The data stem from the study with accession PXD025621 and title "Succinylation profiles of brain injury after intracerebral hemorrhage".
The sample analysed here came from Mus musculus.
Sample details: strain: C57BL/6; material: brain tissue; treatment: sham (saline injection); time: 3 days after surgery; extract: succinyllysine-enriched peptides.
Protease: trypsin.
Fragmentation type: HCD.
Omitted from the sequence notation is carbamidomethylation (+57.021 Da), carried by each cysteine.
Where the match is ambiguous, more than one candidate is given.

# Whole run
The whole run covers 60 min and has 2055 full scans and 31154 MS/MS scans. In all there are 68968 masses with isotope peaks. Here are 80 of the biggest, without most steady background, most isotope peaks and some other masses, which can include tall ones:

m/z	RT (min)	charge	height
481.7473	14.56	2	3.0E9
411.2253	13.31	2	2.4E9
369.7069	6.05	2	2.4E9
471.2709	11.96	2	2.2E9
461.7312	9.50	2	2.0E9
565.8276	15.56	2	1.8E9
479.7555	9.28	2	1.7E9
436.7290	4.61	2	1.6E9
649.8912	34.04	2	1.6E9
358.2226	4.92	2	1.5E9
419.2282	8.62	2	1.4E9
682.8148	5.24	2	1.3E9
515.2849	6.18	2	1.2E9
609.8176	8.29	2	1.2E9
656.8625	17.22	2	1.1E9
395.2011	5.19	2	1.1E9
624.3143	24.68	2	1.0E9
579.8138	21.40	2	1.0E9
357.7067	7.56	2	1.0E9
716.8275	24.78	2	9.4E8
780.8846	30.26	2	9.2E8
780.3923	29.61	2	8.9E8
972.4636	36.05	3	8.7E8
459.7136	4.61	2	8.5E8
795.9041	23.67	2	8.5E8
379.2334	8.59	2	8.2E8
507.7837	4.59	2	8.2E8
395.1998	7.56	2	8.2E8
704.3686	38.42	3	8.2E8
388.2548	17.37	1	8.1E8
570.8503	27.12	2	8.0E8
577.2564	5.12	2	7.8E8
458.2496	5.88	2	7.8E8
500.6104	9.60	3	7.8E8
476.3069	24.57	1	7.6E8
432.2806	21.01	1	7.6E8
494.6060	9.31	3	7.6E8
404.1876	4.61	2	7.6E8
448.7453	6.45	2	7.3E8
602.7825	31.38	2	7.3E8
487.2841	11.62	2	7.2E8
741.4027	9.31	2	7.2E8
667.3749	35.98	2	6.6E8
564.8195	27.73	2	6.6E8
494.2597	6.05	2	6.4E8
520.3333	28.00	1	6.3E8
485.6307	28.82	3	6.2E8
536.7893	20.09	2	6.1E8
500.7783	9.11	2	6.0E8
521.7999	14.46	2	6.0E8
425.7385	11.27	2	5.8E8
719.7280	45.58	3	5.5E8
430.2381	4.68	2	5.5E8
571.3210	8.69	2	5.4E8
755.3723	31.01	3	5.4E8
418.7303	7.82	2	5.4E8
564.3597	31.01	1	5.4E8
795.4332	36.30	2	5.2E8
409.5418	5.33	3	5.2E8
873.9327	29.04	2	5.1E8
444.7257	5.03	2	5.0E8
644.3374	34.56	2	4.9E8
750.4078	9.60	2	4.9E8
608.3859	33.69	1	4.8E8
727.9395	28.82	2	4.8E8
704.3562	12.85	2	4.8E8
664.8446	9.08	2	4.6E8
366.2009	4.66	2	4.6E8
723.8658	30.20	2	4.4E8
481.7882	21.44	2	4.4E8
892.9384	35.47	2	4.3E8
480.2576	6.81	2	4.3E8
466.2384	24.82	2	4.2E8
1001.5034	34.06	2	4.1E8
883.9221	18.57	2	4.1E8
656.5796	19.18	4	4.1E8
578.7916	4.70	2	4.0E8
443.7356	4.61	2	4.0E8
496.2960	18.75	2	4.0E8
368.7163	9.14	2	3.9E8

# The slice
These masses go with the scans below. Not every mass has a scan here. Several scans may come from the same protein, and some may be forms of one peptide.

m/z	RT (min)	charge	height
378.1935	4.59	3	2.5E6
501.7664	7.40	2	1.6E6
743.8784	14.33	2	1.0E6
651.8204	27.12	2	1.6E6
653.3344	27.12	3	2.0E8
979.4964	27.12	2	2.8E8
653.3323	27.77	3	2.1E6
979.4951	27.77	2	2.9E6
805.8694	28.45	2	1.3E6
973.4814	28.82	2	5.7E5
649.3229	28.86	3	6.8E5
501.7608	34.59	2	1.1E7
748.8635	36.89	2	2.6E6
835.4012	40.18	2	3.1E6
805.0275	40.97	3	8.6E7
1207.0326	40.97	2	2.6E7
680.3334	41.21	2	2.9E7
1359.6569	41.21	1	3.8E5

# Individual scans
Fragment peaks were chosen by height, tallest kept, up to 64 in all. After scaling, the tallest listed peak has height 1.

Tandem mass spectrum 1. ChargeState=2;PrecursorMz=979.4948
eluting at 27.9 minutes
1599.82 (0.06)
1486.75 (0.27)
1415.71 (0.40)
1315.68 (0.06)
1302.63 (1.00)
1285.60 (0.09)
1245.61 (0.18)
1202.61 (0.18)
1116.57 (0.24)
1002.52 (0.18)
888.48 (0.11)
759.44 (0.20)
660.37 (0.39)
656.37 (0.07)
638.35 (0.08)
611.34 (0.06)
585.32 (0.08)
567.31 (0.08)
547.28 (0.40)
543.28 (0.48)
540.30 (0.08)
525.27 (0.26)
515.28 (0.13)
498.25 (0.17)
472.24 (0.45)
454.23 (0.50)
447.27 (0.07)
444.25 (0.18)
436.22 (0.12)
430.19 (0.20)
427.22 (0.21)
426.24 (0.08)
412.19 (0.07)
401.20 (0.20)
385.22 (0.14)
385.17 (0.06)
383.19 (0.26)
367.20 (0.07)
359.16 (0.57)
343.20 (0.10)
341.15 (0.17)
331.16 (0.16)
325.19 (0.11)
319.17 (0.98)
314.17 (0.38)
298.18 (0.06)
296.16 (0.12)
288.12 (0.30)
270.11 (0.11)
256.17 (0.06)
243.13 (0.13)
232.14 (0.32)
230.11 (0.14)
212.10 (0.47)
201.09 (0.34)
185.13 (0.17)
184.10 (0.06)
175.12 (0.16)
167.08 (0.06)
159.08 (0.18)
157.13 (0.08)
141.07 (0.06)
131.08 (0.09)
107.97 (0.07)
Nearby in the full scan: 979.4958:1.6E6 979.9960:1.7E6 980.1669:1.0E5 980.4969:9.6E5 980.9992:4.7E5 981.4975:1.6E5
ID: ASAELALGENNEVLK(succ)SGR (firm)
From: Aspartate aminotransferase, mitochondrial (Got2, P05202)
Fragment ions: 175.12: y1, 232.14: y2, 319.17: y3, 547.28: y4, 660.37: y5, 759.44: y6, 888.48: y7, 1002.52: y8, 1116.57: y9, 1245.61: y10, 1302.63: y11, 1415.71: y12, 1486.75: y13, 1599.82: y14, 159.08: b2, 230.11: b3, 359.16: b4, 472.24: b5, 543.28: b6, 1285.60: y11-17, 141.07: b2-18, 212.10: b3-18, 341.15: b4-18, 454.23: b5-18, 525.27: b6-18, 638.35: b7-18, 131.08: a2, 331.16: a4, 444.25: a5, 515.28: a6, 157.13: internal LA-28, 185.13: internal LA, 201.09: internal AE, 243.13: internal EL, 270.11: internal SAE-18, 288.12: internal SAE, 296.16: internal AEL-18, 314.17: internal AEL, 401.20: internal SAEL

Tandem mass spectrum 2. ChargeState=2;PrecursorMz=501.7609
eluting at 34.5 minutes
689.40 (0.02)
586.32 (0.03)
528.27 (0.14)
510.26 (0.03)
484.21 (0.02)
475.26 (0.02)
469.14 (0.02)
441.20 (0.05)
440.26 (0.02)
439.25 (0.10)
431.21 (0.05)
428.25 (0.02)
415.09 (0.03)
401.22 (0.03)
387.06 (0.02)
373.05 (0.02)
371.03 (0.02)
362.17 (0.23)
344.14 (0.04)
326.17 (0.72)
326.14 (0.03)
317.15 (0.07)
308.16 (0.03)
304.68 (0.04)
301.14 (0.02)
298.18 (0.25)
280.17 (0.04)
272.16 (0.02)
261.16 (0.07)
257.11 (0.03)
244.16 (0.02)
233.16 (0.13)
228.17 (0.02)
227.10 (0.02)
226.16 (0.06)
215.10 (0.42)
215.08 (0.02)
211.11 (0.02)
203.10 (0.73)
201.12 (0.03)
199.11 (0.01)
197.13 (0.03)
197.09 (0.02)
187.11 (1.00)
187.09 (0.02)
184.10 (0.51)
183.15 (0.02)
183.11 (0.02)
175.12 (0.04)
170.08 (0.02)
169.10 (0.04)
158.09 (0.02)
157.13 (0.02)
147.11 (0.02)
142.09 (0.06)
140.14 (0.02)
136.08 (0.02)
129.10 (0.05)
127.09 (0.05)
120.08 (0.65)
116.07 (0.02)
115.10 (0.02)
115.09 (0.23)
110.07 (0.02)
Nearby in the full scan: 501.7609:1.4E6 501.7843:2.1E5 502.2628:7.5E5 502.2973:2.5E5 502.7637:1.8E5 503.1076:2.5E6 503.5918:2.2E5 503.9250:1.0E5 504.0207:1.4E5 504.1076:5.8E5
ID: DVFLPK(succ)PS (good)
From: Aspartate aminotransferase, mitochondrial (Got2, P05202)
Fragment ions: 203.10: y2, 431.21: y3, 528.27: y4, 215.10: b2, 362.17: b3, 475.26: b4, 510.26: y4-18, 197.09: b2-18, 187.11: a2, 233.16: internal FL-28, 261.16: internal FL, 298.18: internal PK(succ)-28, 326.17: internal PK(succ), 439.25: internal LPK(succ), 586.32: internal FLPK(succ), 120.08: Imm-F

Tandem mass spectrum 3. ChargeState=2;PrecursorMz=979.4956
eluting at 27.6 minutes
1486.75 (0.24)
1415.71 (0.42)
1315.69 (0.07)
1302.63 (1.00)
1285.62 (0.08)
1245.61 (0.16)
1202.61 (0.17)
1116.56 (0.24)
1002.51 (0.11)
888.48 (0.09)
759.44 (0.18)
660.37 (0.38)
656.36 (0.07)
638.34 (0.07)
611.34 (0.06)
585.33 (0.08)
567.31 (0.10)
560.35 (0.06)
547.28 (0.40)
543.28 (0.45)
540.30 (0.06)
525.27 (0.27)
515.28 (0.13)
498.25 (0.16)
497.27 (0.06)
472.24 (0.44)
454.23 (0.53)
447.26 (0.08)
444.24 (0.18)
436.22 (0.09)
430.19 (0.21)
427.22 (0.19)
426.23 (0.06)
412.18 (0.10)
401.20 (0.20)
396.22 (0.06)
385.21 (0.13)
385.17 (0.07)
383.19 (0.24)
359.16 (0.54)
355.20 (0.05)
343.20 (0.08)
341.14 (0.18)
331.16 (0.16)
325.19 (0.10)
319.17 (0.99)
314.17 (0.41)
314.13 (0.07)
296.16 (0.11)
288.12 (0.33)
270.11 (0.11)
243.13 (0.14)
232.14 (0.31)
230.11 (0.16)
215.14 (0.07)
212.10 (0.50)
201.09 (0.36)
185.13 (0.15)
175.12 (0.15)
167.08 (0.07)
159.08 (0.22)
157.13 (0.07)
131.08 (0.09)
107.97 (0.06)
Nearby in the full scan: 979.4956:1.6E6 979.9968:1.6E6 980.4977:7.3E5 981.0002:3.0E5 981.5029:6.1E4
The same precursor as scan 1 and at about the same time. Shared peaks include that scan's y6, y7, y8, y9, y10, y11, y12 and y13.
ID: ASAELALGENNEVLK(succ)SGR (firm)
From: Aspartate aminotransferase, mitochondrial (Got2, P05202)
Fragment ions: 175.12: y1, 232.14: y2, 319.17: y3, 547.28: y4, 660.37: y5, 759.44: y6, 888.48: y7, 1002.51: y8, 1116.56: y9, 1245.61: y10, 1302.63: y11, 1415.71: y12, 1486.75: y13, 159.08: b2, 230.11: b3, 359.16: b4, 472.24: b5, 543.28: b6, 656.36: b7, 212.10: b3-18, 341.14: b4-18, 454.23: b5-18, 525.27: b6-18, 131.08: a2, 331.16: a4, 444.24: a5, 515.28: a6, 157.13: internal LA-28, 185.13: internal LA, 201.09: internal AE, 215.14: internal EL-28, 243.13: internal EL, 270.11: internal SAE-18, 288.12: internal SAE, 296.16: internal AEL-18, 314.17: internal AEL, 385.21: internal AELA, 401.20: internal SAEL

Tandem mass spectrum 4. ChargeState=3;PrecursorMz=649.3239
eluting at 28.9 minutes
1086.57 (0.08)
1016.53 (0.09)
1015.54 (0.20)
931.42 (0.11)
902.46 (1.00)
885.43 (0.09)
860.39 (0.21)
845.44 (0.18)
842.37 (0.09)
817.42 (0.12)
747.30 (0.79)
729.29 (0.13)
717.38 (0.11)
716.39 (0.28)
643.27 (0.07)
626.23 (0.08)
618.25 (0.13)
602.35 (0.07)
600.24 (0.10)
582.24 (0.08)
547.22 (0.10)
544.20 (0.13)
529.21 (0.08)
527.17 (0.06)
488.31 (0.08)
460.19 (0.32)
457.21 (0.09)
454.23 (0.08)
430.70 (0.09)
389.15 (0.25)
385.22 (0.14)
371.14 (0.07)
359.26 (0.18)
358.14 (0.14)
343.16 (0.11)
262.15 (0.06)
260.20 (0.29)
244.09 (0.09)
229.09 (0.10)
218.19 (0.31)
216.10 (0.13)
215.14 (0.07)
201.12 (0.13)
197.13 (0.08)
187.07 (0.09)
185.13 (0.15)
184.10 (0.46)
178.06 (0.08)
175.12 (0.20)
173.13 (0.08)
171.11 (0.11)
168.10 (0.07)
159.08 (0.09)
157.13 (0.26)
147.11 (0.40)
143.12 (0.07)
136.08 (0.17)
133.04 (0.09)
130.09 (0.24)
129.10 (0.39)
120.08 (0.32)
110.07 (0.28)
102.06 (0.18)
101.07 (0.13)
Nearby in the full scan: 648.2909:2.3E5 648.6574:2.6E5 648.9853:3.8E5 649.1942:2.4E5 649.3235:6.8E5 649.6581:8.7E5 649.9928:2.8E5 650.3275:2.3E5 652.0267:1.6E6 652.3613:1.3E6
ID: CK(succ)ASAELALGENNEVLK (good)
From: Aspartate aminotransferase, mitochondrial (Got2, P05202)
Fragment ions: 147.11: y1, 260.20: y2, 359.26: y3, 488.31: y4, 602.35: y5, 716.39: y6, 845.44: y7, 902.46: y8, 1015.54: y9, 1086.57: y10, 389.15: b2, 460.19: b3, 547.22: b4, 618.25: b5, 747.30: b6, 860.39: b7, 430.70: b7^2, 931.42: b8, 129.10: y1-18, 130.09: y1-17, 885.43: y8-17, 371.14: b2-18, 529.21: b4-18, 600.24: b5-18, 729.29: b6-18, 842.37: b7-18, 457.21: b8-18^2, 133.04: a1, 143.12: internal LG-28, 157.13: internal LA-28, 159.08: internal AS, 171.11: internal LG, 185.13: internal LA, 187.07: internal GE, 216.10: internal EN-28, 229.09: internal NN, 244.09: internal EN, 343.16: internal NEV, 358.14: internal ENN, 102.06: Imm-E

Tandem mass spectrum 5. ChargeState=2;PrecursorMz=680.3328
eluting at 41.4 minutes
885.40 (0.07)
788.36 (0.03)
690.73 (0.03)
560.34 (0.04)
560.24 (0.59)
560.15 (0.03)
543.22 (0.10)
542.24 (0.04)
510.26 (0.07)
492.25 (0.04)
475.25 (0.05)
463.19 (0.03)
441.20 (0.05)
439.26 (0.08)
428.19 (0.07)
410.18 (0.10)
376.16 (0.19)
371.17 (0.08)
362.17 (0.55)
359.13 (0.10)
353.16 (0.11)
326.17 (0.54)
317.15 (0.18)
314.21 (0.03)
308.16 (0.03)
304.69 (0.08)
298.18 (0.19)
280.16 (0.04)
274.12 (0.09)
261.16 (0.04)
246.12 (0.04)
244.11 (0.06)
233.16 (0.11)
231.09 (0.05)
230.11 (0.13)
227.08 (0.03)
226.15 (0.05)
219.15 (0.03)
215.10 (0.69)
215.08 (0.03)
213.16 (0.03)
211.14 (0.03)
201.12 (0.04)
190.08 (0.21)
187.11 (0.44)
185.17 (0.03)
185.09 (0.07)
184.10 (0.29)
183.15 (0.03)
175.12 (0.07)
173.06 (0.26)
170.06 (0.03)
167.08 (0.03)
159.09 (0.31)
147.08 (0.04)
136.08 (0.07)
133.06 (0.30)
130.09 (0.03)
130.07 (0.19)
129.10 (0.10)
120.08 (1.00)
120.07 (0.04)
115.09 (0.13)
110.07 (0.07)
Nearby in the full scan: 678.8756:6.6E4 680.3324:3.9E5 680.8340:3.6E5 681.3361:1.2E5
Compared with scan 2, this peptide measures about 357.14 Da heavier. Shared peaks include that scan's b2, b3 and b4. Shifted by that mass: that scan's y2 to 560.24 (y5 here), y3 to 788.36 (y6 here), y4 to 885.40 (y7 here).
ID: DVFLPK(succ)PSWGN (good)
From: Aspartate aminotransferase, mitochondrial (Got2, P05202)
Fragment ions: 133.06: y1, 190.08: y2, 376.16: y3, 463.19: y4, 560.24: y5, 788.36: y6, 885.40: y7, 215.10: b2, 362.17: b3, 475.25: b4, 173.06: y2-17, 359.13: y3-17, 542.24: y5-18, 543.22: y5-17, 187.11: a2, 167.08: internal PS-18, 183.15: internal LP-28, 185.09: internal PS, 211.14: internal LP, 233.16: internal FL-28, 244.11: internal WG, 246.12: internal SW-28, 261.16: internal FL, 274.12: internal SW, 298.18: internal PK(succ)-28, 326.17: internal PK(succ), 353.16: internal PSW-18, 371.17: internal PSW, 428.19: internal PSWG, 439.26: internal LPK(succ), 510.26: internal PK(succ)PS, 120.08: Imm-F, 159.09: Imm-W

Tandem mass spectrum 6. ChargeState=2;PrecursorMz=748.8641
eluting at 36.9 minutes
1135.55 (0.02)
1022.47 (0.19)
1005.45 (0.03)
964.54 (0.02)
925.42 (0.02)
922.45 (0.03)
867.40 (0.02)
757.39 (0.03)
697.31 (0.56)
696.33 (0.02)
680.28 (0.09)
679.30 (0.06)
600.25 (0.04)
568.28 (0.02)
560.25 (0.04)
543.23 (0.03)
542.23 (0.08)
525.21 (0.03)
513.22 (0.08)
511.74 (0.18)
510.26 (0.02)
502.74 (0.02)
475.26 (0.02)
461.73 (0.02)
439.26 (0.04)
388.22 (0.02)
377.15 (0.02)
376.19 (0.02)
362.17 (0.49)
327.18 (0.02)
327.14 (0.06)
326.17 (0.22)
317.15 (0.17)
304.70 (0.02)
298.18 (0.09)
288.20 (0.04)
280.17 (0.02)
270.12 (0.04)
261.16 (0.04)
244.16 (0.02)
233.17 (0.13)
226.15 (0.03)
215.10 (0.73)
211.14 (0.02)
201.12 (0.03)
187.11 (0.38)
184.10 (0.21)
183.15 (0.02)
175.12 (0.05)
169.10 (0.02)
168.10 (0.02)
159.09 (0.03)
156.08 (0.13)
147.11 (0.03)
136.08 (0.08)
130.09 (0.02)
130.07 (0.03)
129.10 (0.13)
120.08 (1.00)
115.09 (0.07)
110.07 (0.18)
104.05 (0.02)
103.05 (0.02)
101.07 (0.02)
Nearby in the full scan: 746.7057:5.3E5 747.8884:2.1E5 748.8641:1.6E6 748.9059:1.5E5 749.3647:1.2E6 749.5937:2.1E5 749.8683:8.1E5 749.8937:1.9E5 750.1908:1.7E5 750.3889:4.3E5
Against scan 5, this peptide measures about 137.06 Da heavier. Recurring here: scan 5's b2, b3 and b4. Shifted by that mass: that scan's y1 to 270.12 (y2 here), y2 to 327.14 (y3 here), y3 to 513.22 (y4 here), y4 to 600.25 (y5 here), y5 to 697.31 (y6 here).
ID: DVFLPK(succ)PSWGNH (good)
From: Aspartate aminotransferase, mitochondrial (Got2, P05202)
Fragment ions: 156.08: y1, 270.12: y2, 327.14: y3, 513.22: y4, 600.25: y5, 697.31: y6, 925.42: y7, 1022.47: y8, 511.74: y8^2, 1135.55: y9, 568.28: y9^2, 215.10: b2, 362.17: b3, 475.26: b4, 679.30: y6-18, 680.28: y6-17, 1005.45: y8-17, 502.74: y8-18^2, 187.11: a2, 183.15: internal LP-28, 211.14: internal LP, 233.17: internal FL-28, 261.16: internal FL, 298.18: internal PK(succ)-28, 326.17: internal PK(succ), 439.26: internal LPK(succ), 510.26: internal PK(succ)PS, 542.23: internal PSWGN, 110.07: Imm-H, 120.08: Imm-F, 159.09: Imm-W

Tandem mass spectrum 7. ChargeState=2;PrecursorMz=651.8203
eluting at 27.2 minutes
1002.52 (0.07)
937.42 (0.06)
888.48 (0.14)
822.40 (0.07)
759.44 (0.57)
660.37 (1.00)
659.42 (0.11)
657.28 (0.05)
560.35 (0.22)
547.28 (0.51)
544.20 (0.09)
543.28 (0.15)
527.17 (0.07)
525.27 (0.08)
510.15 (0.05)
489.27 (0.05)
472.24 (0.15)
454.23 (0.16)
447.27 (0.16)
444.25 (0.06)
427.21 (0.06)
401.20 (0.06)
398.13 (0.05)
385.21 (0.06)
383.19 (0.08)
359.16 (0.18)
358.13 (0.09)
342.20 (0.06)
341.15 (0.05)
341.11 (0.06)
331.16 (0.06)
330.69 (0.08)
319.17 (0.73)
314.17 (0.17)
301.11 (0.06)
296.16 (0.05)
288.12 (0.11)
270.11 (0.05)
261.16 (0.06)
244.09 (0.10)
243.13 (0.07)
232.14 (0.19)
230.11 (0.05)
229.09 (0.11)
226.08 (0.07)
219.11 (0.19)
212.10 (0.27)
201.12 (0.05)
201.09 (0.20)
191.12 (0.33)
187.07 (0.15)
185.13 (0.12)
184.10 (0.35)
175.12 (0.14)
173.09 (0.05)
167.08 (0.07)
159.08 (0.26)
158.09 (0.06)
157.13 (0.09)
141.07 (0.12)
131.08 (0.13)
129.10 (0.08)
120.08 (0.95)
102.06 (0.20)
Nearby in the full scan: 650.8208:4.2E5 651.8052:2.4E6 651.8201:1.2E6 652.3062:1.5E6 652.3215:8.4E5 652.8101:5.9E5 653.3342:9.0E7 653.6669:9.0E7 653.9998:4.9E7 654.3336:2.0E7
Against scan 1, the neutral mass is about 655.35 Da lighter. The peaks in common include scan 1's y1, y2, y3, y4, y5, y6, y7 and y8.
ID: GENNEVLK(succ)SGR (good)
From: Aspartate aminotransferase, mitochondrial (Got2, P05202)
Fragment ions: 175.12: y1, 232.14: y2, 319.17: y3, 547.28: y4, 660.37: y5, 330.69: y5^2, 759.44: y6, 888.48: y7, 1002.52: y8, 187.07: b2, 301.11: b3, 544.20: b5, 158.09: y1-17, 398.13: b4-17, 527.17: b5-17, 159.08: a2, 226.08: internal EN-18, 229.09: internal NN, 244.09: internal EN, 342.20: internal LK(succ), 358.13: internal ENN, 102.06: Imm-E

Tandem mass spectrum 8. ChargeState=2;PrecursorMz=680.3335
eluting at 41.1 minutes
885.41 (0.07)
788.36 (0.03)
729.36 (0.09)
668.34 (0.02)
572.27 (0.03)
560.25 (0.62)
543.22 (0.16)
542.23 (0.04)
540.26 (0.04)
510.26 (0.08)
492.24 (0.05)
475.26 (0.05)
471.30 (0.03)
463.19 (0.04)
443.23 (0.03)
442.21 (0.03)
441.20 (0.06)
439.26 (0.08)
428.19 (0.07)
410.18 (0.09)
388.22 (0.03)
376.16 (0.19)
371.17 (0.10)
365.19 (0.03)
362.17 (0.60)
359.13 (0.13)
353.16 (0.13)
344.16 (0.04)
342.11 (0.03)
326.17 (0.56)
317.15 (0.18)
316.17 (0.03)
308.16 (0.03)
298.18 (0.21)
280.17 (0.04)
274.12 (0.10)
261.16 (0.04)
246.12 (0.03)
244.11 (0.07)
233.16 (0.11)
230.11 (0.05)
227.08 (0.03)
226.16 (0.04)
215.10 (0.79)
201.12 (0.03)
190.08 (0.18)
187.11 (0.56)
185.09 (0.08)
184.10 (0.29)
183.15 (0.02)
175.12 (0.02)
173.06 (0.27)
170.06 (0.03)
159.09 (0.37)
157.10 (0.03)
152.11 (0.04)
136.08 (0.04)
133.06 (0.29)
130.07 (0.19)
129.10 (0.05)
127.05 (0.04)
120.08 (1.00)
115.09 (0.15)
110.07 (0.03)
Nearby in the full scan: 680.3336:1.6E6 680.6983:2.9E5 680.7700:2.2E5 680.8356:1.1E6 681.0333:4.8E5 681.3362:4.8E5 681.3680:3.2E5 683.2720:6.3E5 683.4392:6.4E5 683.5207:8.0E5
Same precursor as scan 5 and at about the same time. Shared peaks include that scan's b4, y1, y2, y3, y4, y5, y6 and y7.
ID: DVFLPK(succ)PSWGN (good)
From: Aspartate aminotransferase, mitochondrial (Got2, P05202)
Fragment ions: 133.06: y1, 190.08: y2, 376.16: y3, 463.19: y4, 560.25: y5, 788.36: y6, 885.41: y7, 215.10: b2, 362.17: b3, 475.26: b4, 173.06: y2-17, 359.13: y3-17, 542.23: y5-18, 543.22: y5-17, 344.16: b3-18, 187.11: a2, 157.10: internal PS-28, 185.09: internal PS, 233.16: internal FL-28, 244.11: internal WG, 246.12: internal SW-28, 261.16: internal FL, 274.12: internal SW, 298.18: internal PK(succ)-28, 326.17: internal PK(succ), 353.16: internal PSW-18, 371.17: internal PSW, 428.19: internal PSWG, 439.26: internal LPK(succ), 510.26: internal PK(succ)PS, 120.08: Imm-F, 159.09: Imm-W

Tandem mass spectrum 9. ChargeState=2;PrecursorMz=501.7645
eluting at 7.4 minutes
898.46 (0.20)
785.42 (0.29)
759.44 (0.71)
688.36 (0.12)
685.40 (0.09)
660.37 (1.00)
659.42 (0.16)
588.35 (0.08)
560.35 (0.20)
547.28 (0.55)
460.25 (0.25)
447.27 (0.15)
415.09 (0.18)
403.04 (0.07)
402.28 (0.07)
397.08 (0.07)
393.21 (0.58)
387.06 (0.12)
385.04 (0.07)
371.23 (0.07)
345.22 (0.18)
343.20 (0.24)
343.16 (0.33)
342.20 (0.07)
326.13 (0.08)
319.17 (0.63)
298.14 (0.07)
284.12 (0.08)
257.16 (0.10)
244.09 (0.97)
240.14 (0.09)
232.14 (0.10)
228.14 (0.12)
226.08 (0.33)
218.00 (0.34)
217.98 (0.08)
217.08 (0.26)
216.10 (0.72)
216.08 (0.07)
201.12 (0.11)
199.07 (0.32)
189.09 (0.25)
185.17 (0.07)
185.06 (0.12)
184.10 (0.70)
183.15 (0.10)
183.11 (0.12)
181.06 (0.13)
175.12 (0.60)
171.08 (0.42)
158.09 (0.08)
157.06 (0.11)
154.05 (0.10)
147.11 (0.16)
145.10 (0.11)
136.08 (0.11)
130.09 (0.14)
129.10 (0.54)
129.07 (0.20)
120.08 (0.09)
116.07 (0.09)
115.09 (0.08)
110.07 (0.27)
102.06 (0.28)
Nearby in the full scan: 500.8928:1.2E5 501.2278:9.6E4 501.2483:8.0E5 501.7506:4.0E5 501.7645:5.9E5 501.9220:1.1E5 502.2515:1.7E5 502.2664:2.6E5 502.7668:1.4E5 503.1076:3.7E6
Relative to scan 7, this peptide measures about 300.11 Da lighter. Shared peaks include scan 7's y1, y2, y3, y4, y5 and y6. Shifted by that mass: scan 7's b5 to 244.09 (b2 here).
ID: NEVLK(succ)SGR (good)
From: Aspartate aminotransferase, mitochondrial (Got2, P05202)
Fragment ions: 175.12: y1, 232.14: y2, 319.17: y3, 547.28: y4, 660.37: y5, 759.44: y6, 244.09: b2, 343.16: b3, 158.09: y1-17, 226.08: b2-18, 326.13: b3-17, 216.10: a2, 342.20: internal LK(succ), 102.06: Imm-E

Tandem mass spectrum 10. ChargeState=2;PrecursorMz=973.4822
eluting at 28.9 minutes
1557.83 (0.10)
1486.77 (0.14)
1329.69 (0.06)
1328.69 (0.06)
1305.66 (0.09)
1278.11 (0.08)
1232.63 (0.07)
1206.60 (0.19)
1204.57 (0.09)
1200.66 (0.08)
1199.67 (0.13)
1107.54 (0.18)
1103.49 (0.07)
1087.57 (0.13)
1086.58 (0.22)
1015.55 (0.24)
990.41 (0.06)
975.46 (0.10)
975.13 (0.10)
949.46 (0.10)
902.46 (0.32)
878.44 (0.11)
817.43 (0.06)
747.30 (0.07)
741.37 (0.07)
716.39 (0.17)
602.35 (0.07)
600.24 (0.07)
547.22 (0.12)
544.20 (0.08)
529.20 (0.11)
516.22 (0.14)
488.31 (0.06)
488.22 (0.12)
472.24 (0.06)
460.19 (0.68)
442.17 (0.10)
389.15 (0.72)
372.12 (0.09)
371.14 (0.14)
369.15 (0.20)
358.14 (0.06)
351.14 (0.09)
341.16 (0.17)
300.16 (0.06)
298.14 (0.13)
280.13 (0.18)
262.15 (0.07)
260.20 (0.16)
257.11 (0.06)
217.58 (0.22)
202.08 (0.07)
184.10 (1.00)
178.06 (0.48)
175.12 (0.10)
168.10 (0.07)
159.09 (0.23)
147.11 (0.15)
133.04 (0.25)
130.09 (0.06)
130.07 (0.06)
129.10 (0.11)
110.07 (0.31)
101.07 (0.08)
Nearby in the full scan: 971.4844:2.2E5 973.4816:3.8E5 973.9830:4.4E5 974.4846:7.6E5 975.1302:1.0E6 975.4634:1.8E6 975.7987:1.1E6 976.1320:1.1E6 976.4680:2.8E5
Same neutral mass as scan 4, at another charge and at about the same time. The peaks in common include scan 4's y1, y2, y4, y5, y6, y8, y9 and y10.
ID: CK(succ)ASAELALGENNEVLK (good)
From: Aspartate aminotransferase, mitochondrial (Got2, P05202)
Fragment ions: 147.11: y1, 260.20: y2, 488.31: y4, 602.35: y5, 716.39: y6, 902.46: y8, 1015.55: y9, 1086.58: y10, 1199.67: y11, 1328.69: y12, 1486.77: y14, 1557.83: y15, 389.15: b2, 460.19: b3, 547.22: b4, 747.30: b6, 129.10: y1-18, 130.09: y1-17, 371.14: b2-18, 372.12: b2-17, 442.17: b3-18, 529.20: b4-18, 600.24: b5-18, 133.04: a1, 300.16: internal K(succ)A, 358.14: internal ENN, 1329.69: y12 M+1

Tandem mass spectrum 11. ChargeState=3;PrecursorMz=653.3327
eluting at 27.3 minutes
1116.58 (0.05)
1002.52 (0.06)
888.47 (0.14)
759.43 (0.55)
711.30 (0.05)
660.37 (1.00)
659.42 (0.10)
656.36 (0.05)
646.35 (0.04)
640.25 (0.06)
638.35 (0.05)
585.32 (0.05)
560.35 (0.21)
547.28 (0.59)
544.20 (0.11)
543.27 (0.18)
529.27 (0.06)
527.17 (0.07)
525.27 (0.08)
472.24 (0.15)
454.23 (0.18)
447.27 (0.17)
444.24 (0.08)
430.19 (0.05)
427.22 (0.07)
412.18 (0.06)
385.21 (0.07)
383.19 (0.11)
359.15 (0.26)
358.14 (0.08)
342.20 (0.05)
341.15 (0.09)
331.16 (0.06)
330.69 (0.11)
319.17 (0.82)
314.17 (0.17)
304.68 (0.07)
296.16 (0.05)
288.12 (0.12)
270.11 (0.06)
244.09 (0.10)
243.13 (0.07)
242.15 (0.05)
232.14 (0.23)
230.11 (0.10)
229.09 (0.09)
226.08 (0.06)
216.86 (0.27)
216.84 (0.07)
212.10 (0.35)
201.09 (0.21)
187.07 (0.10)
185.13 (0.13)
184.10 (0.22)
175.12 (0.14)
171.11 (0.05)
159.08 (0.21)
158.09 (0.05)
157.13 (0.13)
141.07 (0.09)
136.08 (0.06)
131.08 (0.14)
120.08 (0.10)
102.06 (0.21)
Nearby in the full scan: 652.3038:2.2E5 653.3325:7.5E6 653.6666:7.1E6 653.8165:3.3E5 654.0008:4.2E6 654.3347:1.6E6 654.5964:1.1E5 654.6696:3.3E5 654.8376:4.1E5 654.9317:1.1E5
The same neutral mass as scan 3, in a different charge state and at about the same time. Recurring here: that scan's y1, y2, y3, y4, y5, y6, y7 and y8.
ID: ASAELALGENNEVLK(succ)SGR (firm)
From: Aspartate aminotransferase, mitochondrial (Got2, P05202)
Fragment ions: 175.12: y1, 232.14: y2, 319.17: y3, 547.28: y4, 660.37: y5, 330.69: y5^2, 759.43: y6, 888.47: y7, 1002.52: y8, 159.08: b2, 230.11: b3, 359.15: b4, 472.24: b5, 543.27: b6, 656.36: b7, 158.09: y1-17, 141.07: b2-18, 212.10: b3-18, 341.15: b4-18, 454.23: b5-18, 525.27: b6-18, 638.35: b7-18, 131.08: a2, 331.16: a4, 444.24: a5, 157.13: internal LA-28, 171.11: internal LG, 185.13: internal LA, 187.07: internal GE, 201.09: internal AE, 226.08: internal EN-18, 229.09: internal NN, 242.15: internal ALG, 243.13: internal EL, 244.09: internal EN, 270.11: internal SAE-18, 288.12: internal SAE, 296.16: internal AEL-18, 314.17: internal AEL, 342.20: internal LK(succ), 358.14: internal ENN, 385.21: internal AELA, 102.06: Imm-E

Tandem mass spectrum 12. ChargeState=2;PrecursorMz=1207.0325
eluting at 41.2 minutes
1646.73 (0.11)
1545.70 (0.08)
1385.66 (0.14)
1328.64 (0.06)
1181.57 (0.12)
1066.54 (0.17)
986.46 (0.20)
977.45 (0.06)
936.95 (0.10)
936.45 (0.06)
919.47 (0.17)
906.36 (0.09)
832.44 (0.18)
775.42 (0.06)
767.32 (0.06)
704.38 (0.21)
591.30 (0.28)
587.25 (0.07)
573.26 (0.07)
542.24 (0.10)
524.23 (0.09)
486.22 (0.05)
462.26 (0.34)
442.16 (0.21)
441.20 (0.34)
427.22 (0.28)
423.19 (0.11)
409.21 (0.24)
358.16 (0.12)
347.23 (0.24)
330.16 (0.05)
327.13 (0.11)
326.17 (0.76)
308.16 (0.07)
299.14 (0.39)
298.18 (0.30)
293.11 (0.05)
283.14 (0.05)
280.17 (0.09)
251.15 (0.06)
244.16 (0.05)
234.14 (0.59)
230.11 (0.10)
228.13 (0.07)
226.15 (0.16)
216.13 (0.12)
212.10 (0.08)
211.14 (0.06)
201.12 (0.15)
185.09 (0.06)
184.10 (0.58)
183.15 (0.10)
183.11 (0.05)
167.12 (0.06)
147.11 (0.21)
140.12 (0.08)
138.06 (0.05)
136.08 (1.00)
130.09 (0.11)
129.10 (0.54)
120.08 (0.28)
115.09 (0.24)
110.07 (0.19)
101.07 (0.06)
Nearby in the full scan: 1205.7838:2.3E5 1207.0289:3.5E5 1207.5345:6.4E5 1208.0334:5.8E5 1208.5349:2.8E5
ID: YYDPK(succ)TCGFDFSGALEDISK (firm)
From: Aspartate aminotransferase, mitochondrial (Got2, P05202)
Fragment ions: 147.11: y1, 234.14: y2, 347.23: y3, 462.26: y4, 591.30: y5, 704.38: y6, 775.42: y7, 832.44: y8, 919.47: y9, 1066.54: y10, 1181.57: y11, 1328.64: y12, 1385.66: y13, 1545.70: y14, 1646.73: y15, 986.46: y17^2, 327.13: b2, 767.32: b5, 129.10: y1-18, 130.09: y1-17, 216.13: y2-18, 977.45: y17-18^2, 299.14: a2, 183.11: internal IS-18, 201.12: internal IS, 298.18: internal PK(succ)-28, 326.17: internal PK(succ), 330.16: internal K(succ)T, 358.16: internal LED, 409.21: internal PK(succ)T-18, 427.22: internal PK(succ)T, 441.20: internal DPK(succ), 542.24: internal DPK(succ)T, 587.25: internal PK(succ)TC, 120.08: Imm-F, 136.08: Imm-Y

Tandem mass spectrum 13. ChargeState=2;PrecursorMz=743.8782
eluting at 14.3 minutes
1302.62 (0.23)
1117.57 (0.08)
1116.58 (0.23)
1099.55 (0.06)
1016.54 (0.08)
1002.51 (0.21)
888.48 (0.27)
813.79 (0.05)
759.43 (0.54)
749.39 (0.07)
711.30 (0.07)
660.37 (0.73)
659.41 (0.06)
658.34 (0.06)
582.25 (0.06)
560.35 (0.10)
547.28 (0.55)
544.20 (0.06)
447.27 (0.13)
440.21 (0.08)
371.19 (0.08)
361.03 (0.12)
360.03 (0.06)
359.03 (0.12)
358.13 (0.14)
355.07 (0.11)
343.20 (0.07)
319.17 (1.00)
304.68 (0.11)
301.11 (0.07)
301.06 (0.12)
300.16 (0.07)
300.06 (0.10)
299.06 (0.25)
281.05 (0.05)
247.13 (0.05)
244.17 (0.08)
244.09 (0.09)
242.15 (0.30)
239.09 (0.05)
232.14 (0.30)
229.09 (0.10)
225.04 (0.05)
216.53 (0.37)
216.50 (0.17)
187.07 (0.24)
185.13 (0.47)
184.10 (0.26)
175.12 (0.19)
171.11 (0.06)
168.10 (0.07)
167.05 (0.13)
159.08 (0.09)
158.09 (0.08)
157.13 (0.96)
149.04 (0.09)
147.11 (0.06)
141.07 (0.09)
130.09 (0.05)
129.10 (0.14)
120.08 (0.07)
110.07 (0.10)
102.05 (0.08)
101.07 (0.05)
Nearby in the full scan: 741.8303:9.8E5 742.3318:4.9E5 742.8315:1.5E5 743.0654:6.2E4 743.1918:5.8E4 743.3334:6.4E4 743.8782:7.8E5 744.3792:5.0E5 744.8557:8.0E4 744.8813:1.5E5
Relative to scan 7, this peptide measures about 184.12 Da heavier. Recurring here: scan 7's y1, y2, y3, y4, y5, y6, y7 and y8. Moved by the same mass: scan 7's b2 to 371.19 (b4 here).
ID: ALGENNEVLK(succ)SGR (good)
From: Aspartate aminotransferase, mitochondrial (Got2, P05202)
Fragment ions: 175.12: y1, 232.14: y2, 319.17: y3, 547.28: y4, 660.37: y5, 759.43: y6, 888.48: y7, 1002.51: y8, 1302.62: y11, 185.13: b2, 242.15: b3, 371.19: b4, 158.09: y1-17, 1099.55: y9-17, 582.25: b6-17, 157.13: a2, 343.20: a4, 159.08: internal GE-28, 171.11: internal LG, 187.07: internal GE, 229.09: internal NN, 244.09: internal EN, 300.16: internal LGE, 301.11: internal GEN, 358.13: internal ENN, 102.05: Imm-E

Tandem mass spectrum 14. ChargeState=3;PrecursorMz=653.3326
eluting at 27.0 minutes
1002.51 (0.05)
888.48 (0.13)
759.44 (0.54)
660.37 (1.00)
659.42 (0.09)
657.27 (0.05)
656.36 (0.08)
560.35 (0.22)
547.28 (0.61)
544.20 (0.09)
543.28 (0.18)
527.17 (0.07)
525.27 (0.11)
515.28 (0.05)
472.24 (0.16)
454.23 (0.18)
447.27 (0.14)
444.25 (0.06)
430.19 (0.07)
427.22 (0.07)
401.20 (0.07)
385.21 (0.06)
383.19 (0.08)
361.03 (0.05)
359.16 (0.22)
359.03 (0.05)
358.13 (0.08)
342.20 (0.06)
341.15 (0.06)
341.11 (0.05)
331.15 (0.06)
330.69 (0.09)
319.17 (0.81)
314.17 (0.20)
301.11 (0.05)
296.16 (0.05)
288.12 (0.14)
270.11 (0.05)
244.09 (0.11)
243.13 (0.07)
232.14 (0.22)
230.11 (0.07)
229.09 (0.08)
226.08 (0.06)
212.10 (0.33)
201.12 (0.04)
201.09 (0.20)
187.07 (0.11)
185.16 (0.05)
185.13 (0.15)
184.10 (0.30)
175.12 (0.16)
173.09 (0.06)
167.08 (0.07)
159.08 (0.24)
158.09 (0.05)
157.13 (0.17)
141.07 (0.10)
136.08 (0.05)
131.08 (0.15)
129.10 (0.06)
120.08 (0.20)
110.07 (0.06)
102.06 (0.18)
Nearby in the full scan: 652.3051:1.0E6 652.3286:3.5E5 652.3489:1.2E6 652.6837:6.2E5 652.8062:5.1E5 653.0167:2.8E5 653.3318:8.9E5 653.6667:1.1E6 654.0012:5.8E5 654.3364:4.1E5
Same precursor as scan 11 and at about the same time. Shared peaks include scan 11's y2, y3, y4, y5, y5^2, y6, y7 and y8.
ID: ASAELALGENNEVLK(succ)SGR (firm)
From: Aspartate aminotransferase, mitochondrial (Got2, P05202)
Fragment ions: 175.12: y1, 232.14: y2, 319.17: y3, 547.28: y4, 660.37: y5, 330.69: y5^2, 759.44: y6, 888.48: y7, 1002.51: y8, 159.08: b2, 230.11: b3, 359.16: b4, 472.24: b5, 543.28: b6, 656.36: b7, 158.09: y1-17, 141.07: b2-18, 212.10: b3-18, 341.15: b4-18, 454.23: b5-18, 525.27: b6-18, 131.08: a2, 444.25: a5, 515.28: a6, 157.13: internal LA-28, 173.09: internal AE-28, 185.13: internal LA, 187.07: internal GE, 201.09: internal AE, 226.08: internal EN-18, 229.09: internal NN, 243.13: internal EL, 244.09: internal EN, 270.11: internal SAE-18, 288.12: internal SAE, 296.16: internal AEL-18, 301.11: internal GEN, 314.17: internal AEL, 342.20: internal LK(succ), 358.13: internal ENN, 401.20: internal SAEL, 102.06: Imm-E

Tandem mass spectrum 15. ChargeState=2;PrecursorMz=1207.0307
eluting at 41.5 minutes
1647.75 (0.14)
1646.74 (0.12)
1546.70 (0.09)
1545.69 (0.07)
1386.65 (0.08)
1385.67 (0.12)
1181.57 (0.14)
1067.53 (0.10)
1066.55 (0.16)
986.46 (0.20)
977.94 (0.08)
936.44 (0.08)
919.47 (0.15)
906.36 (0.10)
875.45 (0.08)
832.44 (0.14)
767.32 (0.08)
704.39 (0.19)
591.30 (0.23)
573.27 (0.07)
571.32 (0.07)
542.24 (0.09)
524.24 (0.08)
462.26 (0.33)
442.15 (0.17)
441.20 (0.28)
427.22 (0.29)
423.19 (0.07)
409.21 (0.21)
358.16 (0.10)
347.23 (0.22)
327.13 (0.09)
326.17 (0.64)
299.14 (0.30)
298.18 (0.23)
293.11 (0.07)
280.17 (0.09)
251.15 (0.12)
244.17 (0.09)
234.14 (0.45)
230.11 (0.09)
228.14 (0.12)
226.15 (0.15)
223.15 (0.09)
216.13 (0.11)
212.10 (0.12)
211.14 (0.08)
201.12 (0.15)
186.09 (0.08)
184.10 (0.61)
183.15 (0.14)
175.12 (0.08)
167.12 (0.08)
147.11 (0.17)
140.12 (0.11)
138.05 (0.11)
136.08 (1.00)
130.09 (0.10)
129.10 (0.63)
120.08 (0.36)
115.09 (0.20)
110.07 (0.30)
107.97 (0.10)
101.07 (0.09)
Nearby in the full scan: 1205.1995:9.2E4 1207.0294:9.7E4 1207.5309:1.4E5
Same precursor as scan 12 and at about the same time. The peaks in common include that scan's y8, y9, y10, y11, y13, y14, y15 and y17^2.
ID: YYDPK(succ)TCGFDFSGALEDISK (firm)
From: Aspartate aminotransferase, mitochondrial (Got2, P05202)
Fragment ions: 147.11: y1, 234.14: y2, 347.23: y3, 462.26: y4, 591.30: y5, 704.39: y6, 832.44: y8, 919.47: y9, 1066.55: y10, 1181.57: y11, 1385.67: y13, 1545.69: y14, 1646.74: y15, 986.46: y17^2, 327.13: b2, 767.32: b5, 129.10: y1-18, 130.09: y1-17, 216.13: y2-18, 977.94: y17-17^2, 299.14: a2, 201.12: internal IS, 298.18: internal PK(succ)-28, 326.17: internal PK(succ), 358.16: internal LED, 409.21: internal PK(succ)T-18, 427.22: internal PK(succ)T, 441.20: internal DPK(succ), 542.24: internal DPK(succ)T, 120.08: Imm-F, 136.08: Imm-Y, 1546.70: y14 M+1, 1647.75: y15 M+1

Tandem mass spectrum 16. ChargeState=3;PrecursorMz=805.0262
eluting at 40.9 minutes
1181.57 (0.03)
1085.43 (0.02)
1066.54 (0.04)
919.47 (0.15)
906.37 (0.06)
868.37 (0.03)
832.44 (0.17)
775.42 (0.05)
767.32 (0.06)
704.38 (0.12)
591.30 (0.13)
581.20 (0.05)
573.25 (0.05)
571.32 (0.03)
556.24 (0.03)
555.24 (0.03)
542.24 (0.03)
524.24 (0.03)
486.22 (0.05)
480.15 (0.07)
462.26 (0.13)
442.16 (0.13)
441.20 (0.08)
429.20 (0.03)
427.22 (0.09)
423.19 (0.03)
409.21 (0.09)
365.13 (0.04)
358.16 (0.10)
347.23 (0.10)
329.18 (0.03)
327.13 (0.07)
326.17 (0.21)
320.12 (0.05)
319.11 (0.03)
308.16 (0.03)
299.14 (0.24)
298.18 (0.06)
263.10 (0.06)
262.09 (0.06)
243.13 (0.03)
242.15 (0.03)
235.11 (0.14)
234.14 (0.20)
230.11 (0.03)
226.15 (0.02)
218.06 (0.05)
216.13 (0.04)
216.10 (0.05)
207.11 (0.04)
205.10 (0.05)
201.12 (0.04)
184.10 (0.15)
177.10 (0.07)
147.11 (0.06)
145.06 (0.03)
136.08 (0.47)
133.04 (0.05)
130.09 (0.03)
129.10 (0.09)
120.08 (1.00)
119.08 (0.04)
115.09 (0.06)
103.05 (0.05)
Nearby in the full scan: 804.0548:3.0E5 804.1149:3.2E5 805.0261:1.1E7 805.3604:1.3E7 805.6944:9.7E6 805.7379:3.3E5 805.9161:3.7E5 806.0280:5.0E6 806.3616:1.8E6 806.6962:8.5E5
The same neutral mass as scan 12, in a different charge state and at about the same time. The peaks in common include that scan's y4, y5, y6, y7, y8, y9, y10 and y11.
ID: YYDPK(succ)TCGFDFSGALEDISK (firm)
From: Aspartate aminotransferase, mitochondrial (Got2, P05202)
Fragment ions: 147.11: y1, 234.14: y2, 347.23: y3, 462.26: y4, 591.30: y5, 704.38: y6, 775.42: y7, 832.44: y8, 919.47: y9, 1066.54: y10, 1181.57: y11, 327.13: b2, 442.16: b3, 767.32: b5, 868.37: b6, 1085.43: b8, 129.10: y1-18, 130.09: y1-17, 216.13: y2-18, 299.14: a2, 145.06: internal SG, 177.10: internal GF-28, 201.12: internal IS, 205.10: internal GF, 207.11: internal FS-28, 216.10: internal SGA, 218.06: internal CG, 235.11: internal FS, 242.15: internal GAL, 243.13: internal LE, 262.09: internal TC, 263.10: internal FD, 298.18: internal PK(succ)-28, 319.11: internal TCG, 320.12: internal GFD, 326.17: internal PK(succ), 329.18: internal SGAL, 358.16: internal LED, 365.13: internal CGF, 409.21: internal PK(succ)T-18, 427.22: internal PK(succ)T, 429.20: internal ALED, 441.20: internal DPK(succ), 480.15: internal CGFD, 542.24: internal DPK(succ)T, 120.08: Imm-F, 133.04: Imm-C(cam), 136.08: Imm-Y

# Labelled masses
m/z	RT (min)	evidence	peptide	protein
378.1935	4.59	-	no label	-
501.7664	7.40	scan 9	NEVLK(succ)SGR	Got2
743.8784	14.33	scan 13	ALGENNEVLK(succ)SGR	Got2
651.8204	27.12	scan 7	GENNEVLK(succ)SGR	Got2
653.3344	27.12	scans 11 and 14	ASAELALGENNEVLK(succ)SGR	Got2
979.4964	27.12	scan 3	ASAELALGENNEVLK(succ)SGR	Got2
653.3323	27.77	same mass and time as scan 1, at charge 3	ASAELALGENNEVLK(succ)SGR	Got2
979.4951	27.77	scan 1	ASAELALGENNEVLK(succ)SGR	Got2
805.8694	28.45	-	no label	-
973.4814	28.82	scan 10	CK(succ)ASAELALGENNEVLK	Got2
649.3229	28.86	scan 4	CK(succ)ASAELALGENNEVLK	Got2
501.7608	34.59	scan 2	DVFLPK(succ)PS	Got2
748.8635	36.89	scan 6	DVFLPK(succ)PSWGNH	Got2
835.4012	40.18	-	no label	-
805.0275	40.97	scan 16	YYDPK(succ)TCGFDFSGALEDISK	Got2
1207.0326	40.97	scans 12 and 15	YYDPK(succ)TCGFDFSGALEDISK	Got2
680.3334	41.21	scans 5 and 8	DVFLPK(succ)PSWGN	Got2
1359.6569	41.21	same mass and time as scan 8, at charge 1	DVFLPK(succ)PSWGN	Got2

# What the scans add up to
- Scans 1, 2, 3, 4, 5, 6, 7, 8, 9, 10, 11, 12, 13, 14, 15 and 16: 9 peptides of Aspartate aminotransferase, mitochondrial (Got2, P05202). These scans cover residues 106-125, 154-165 and 181-200 of its 430 residues.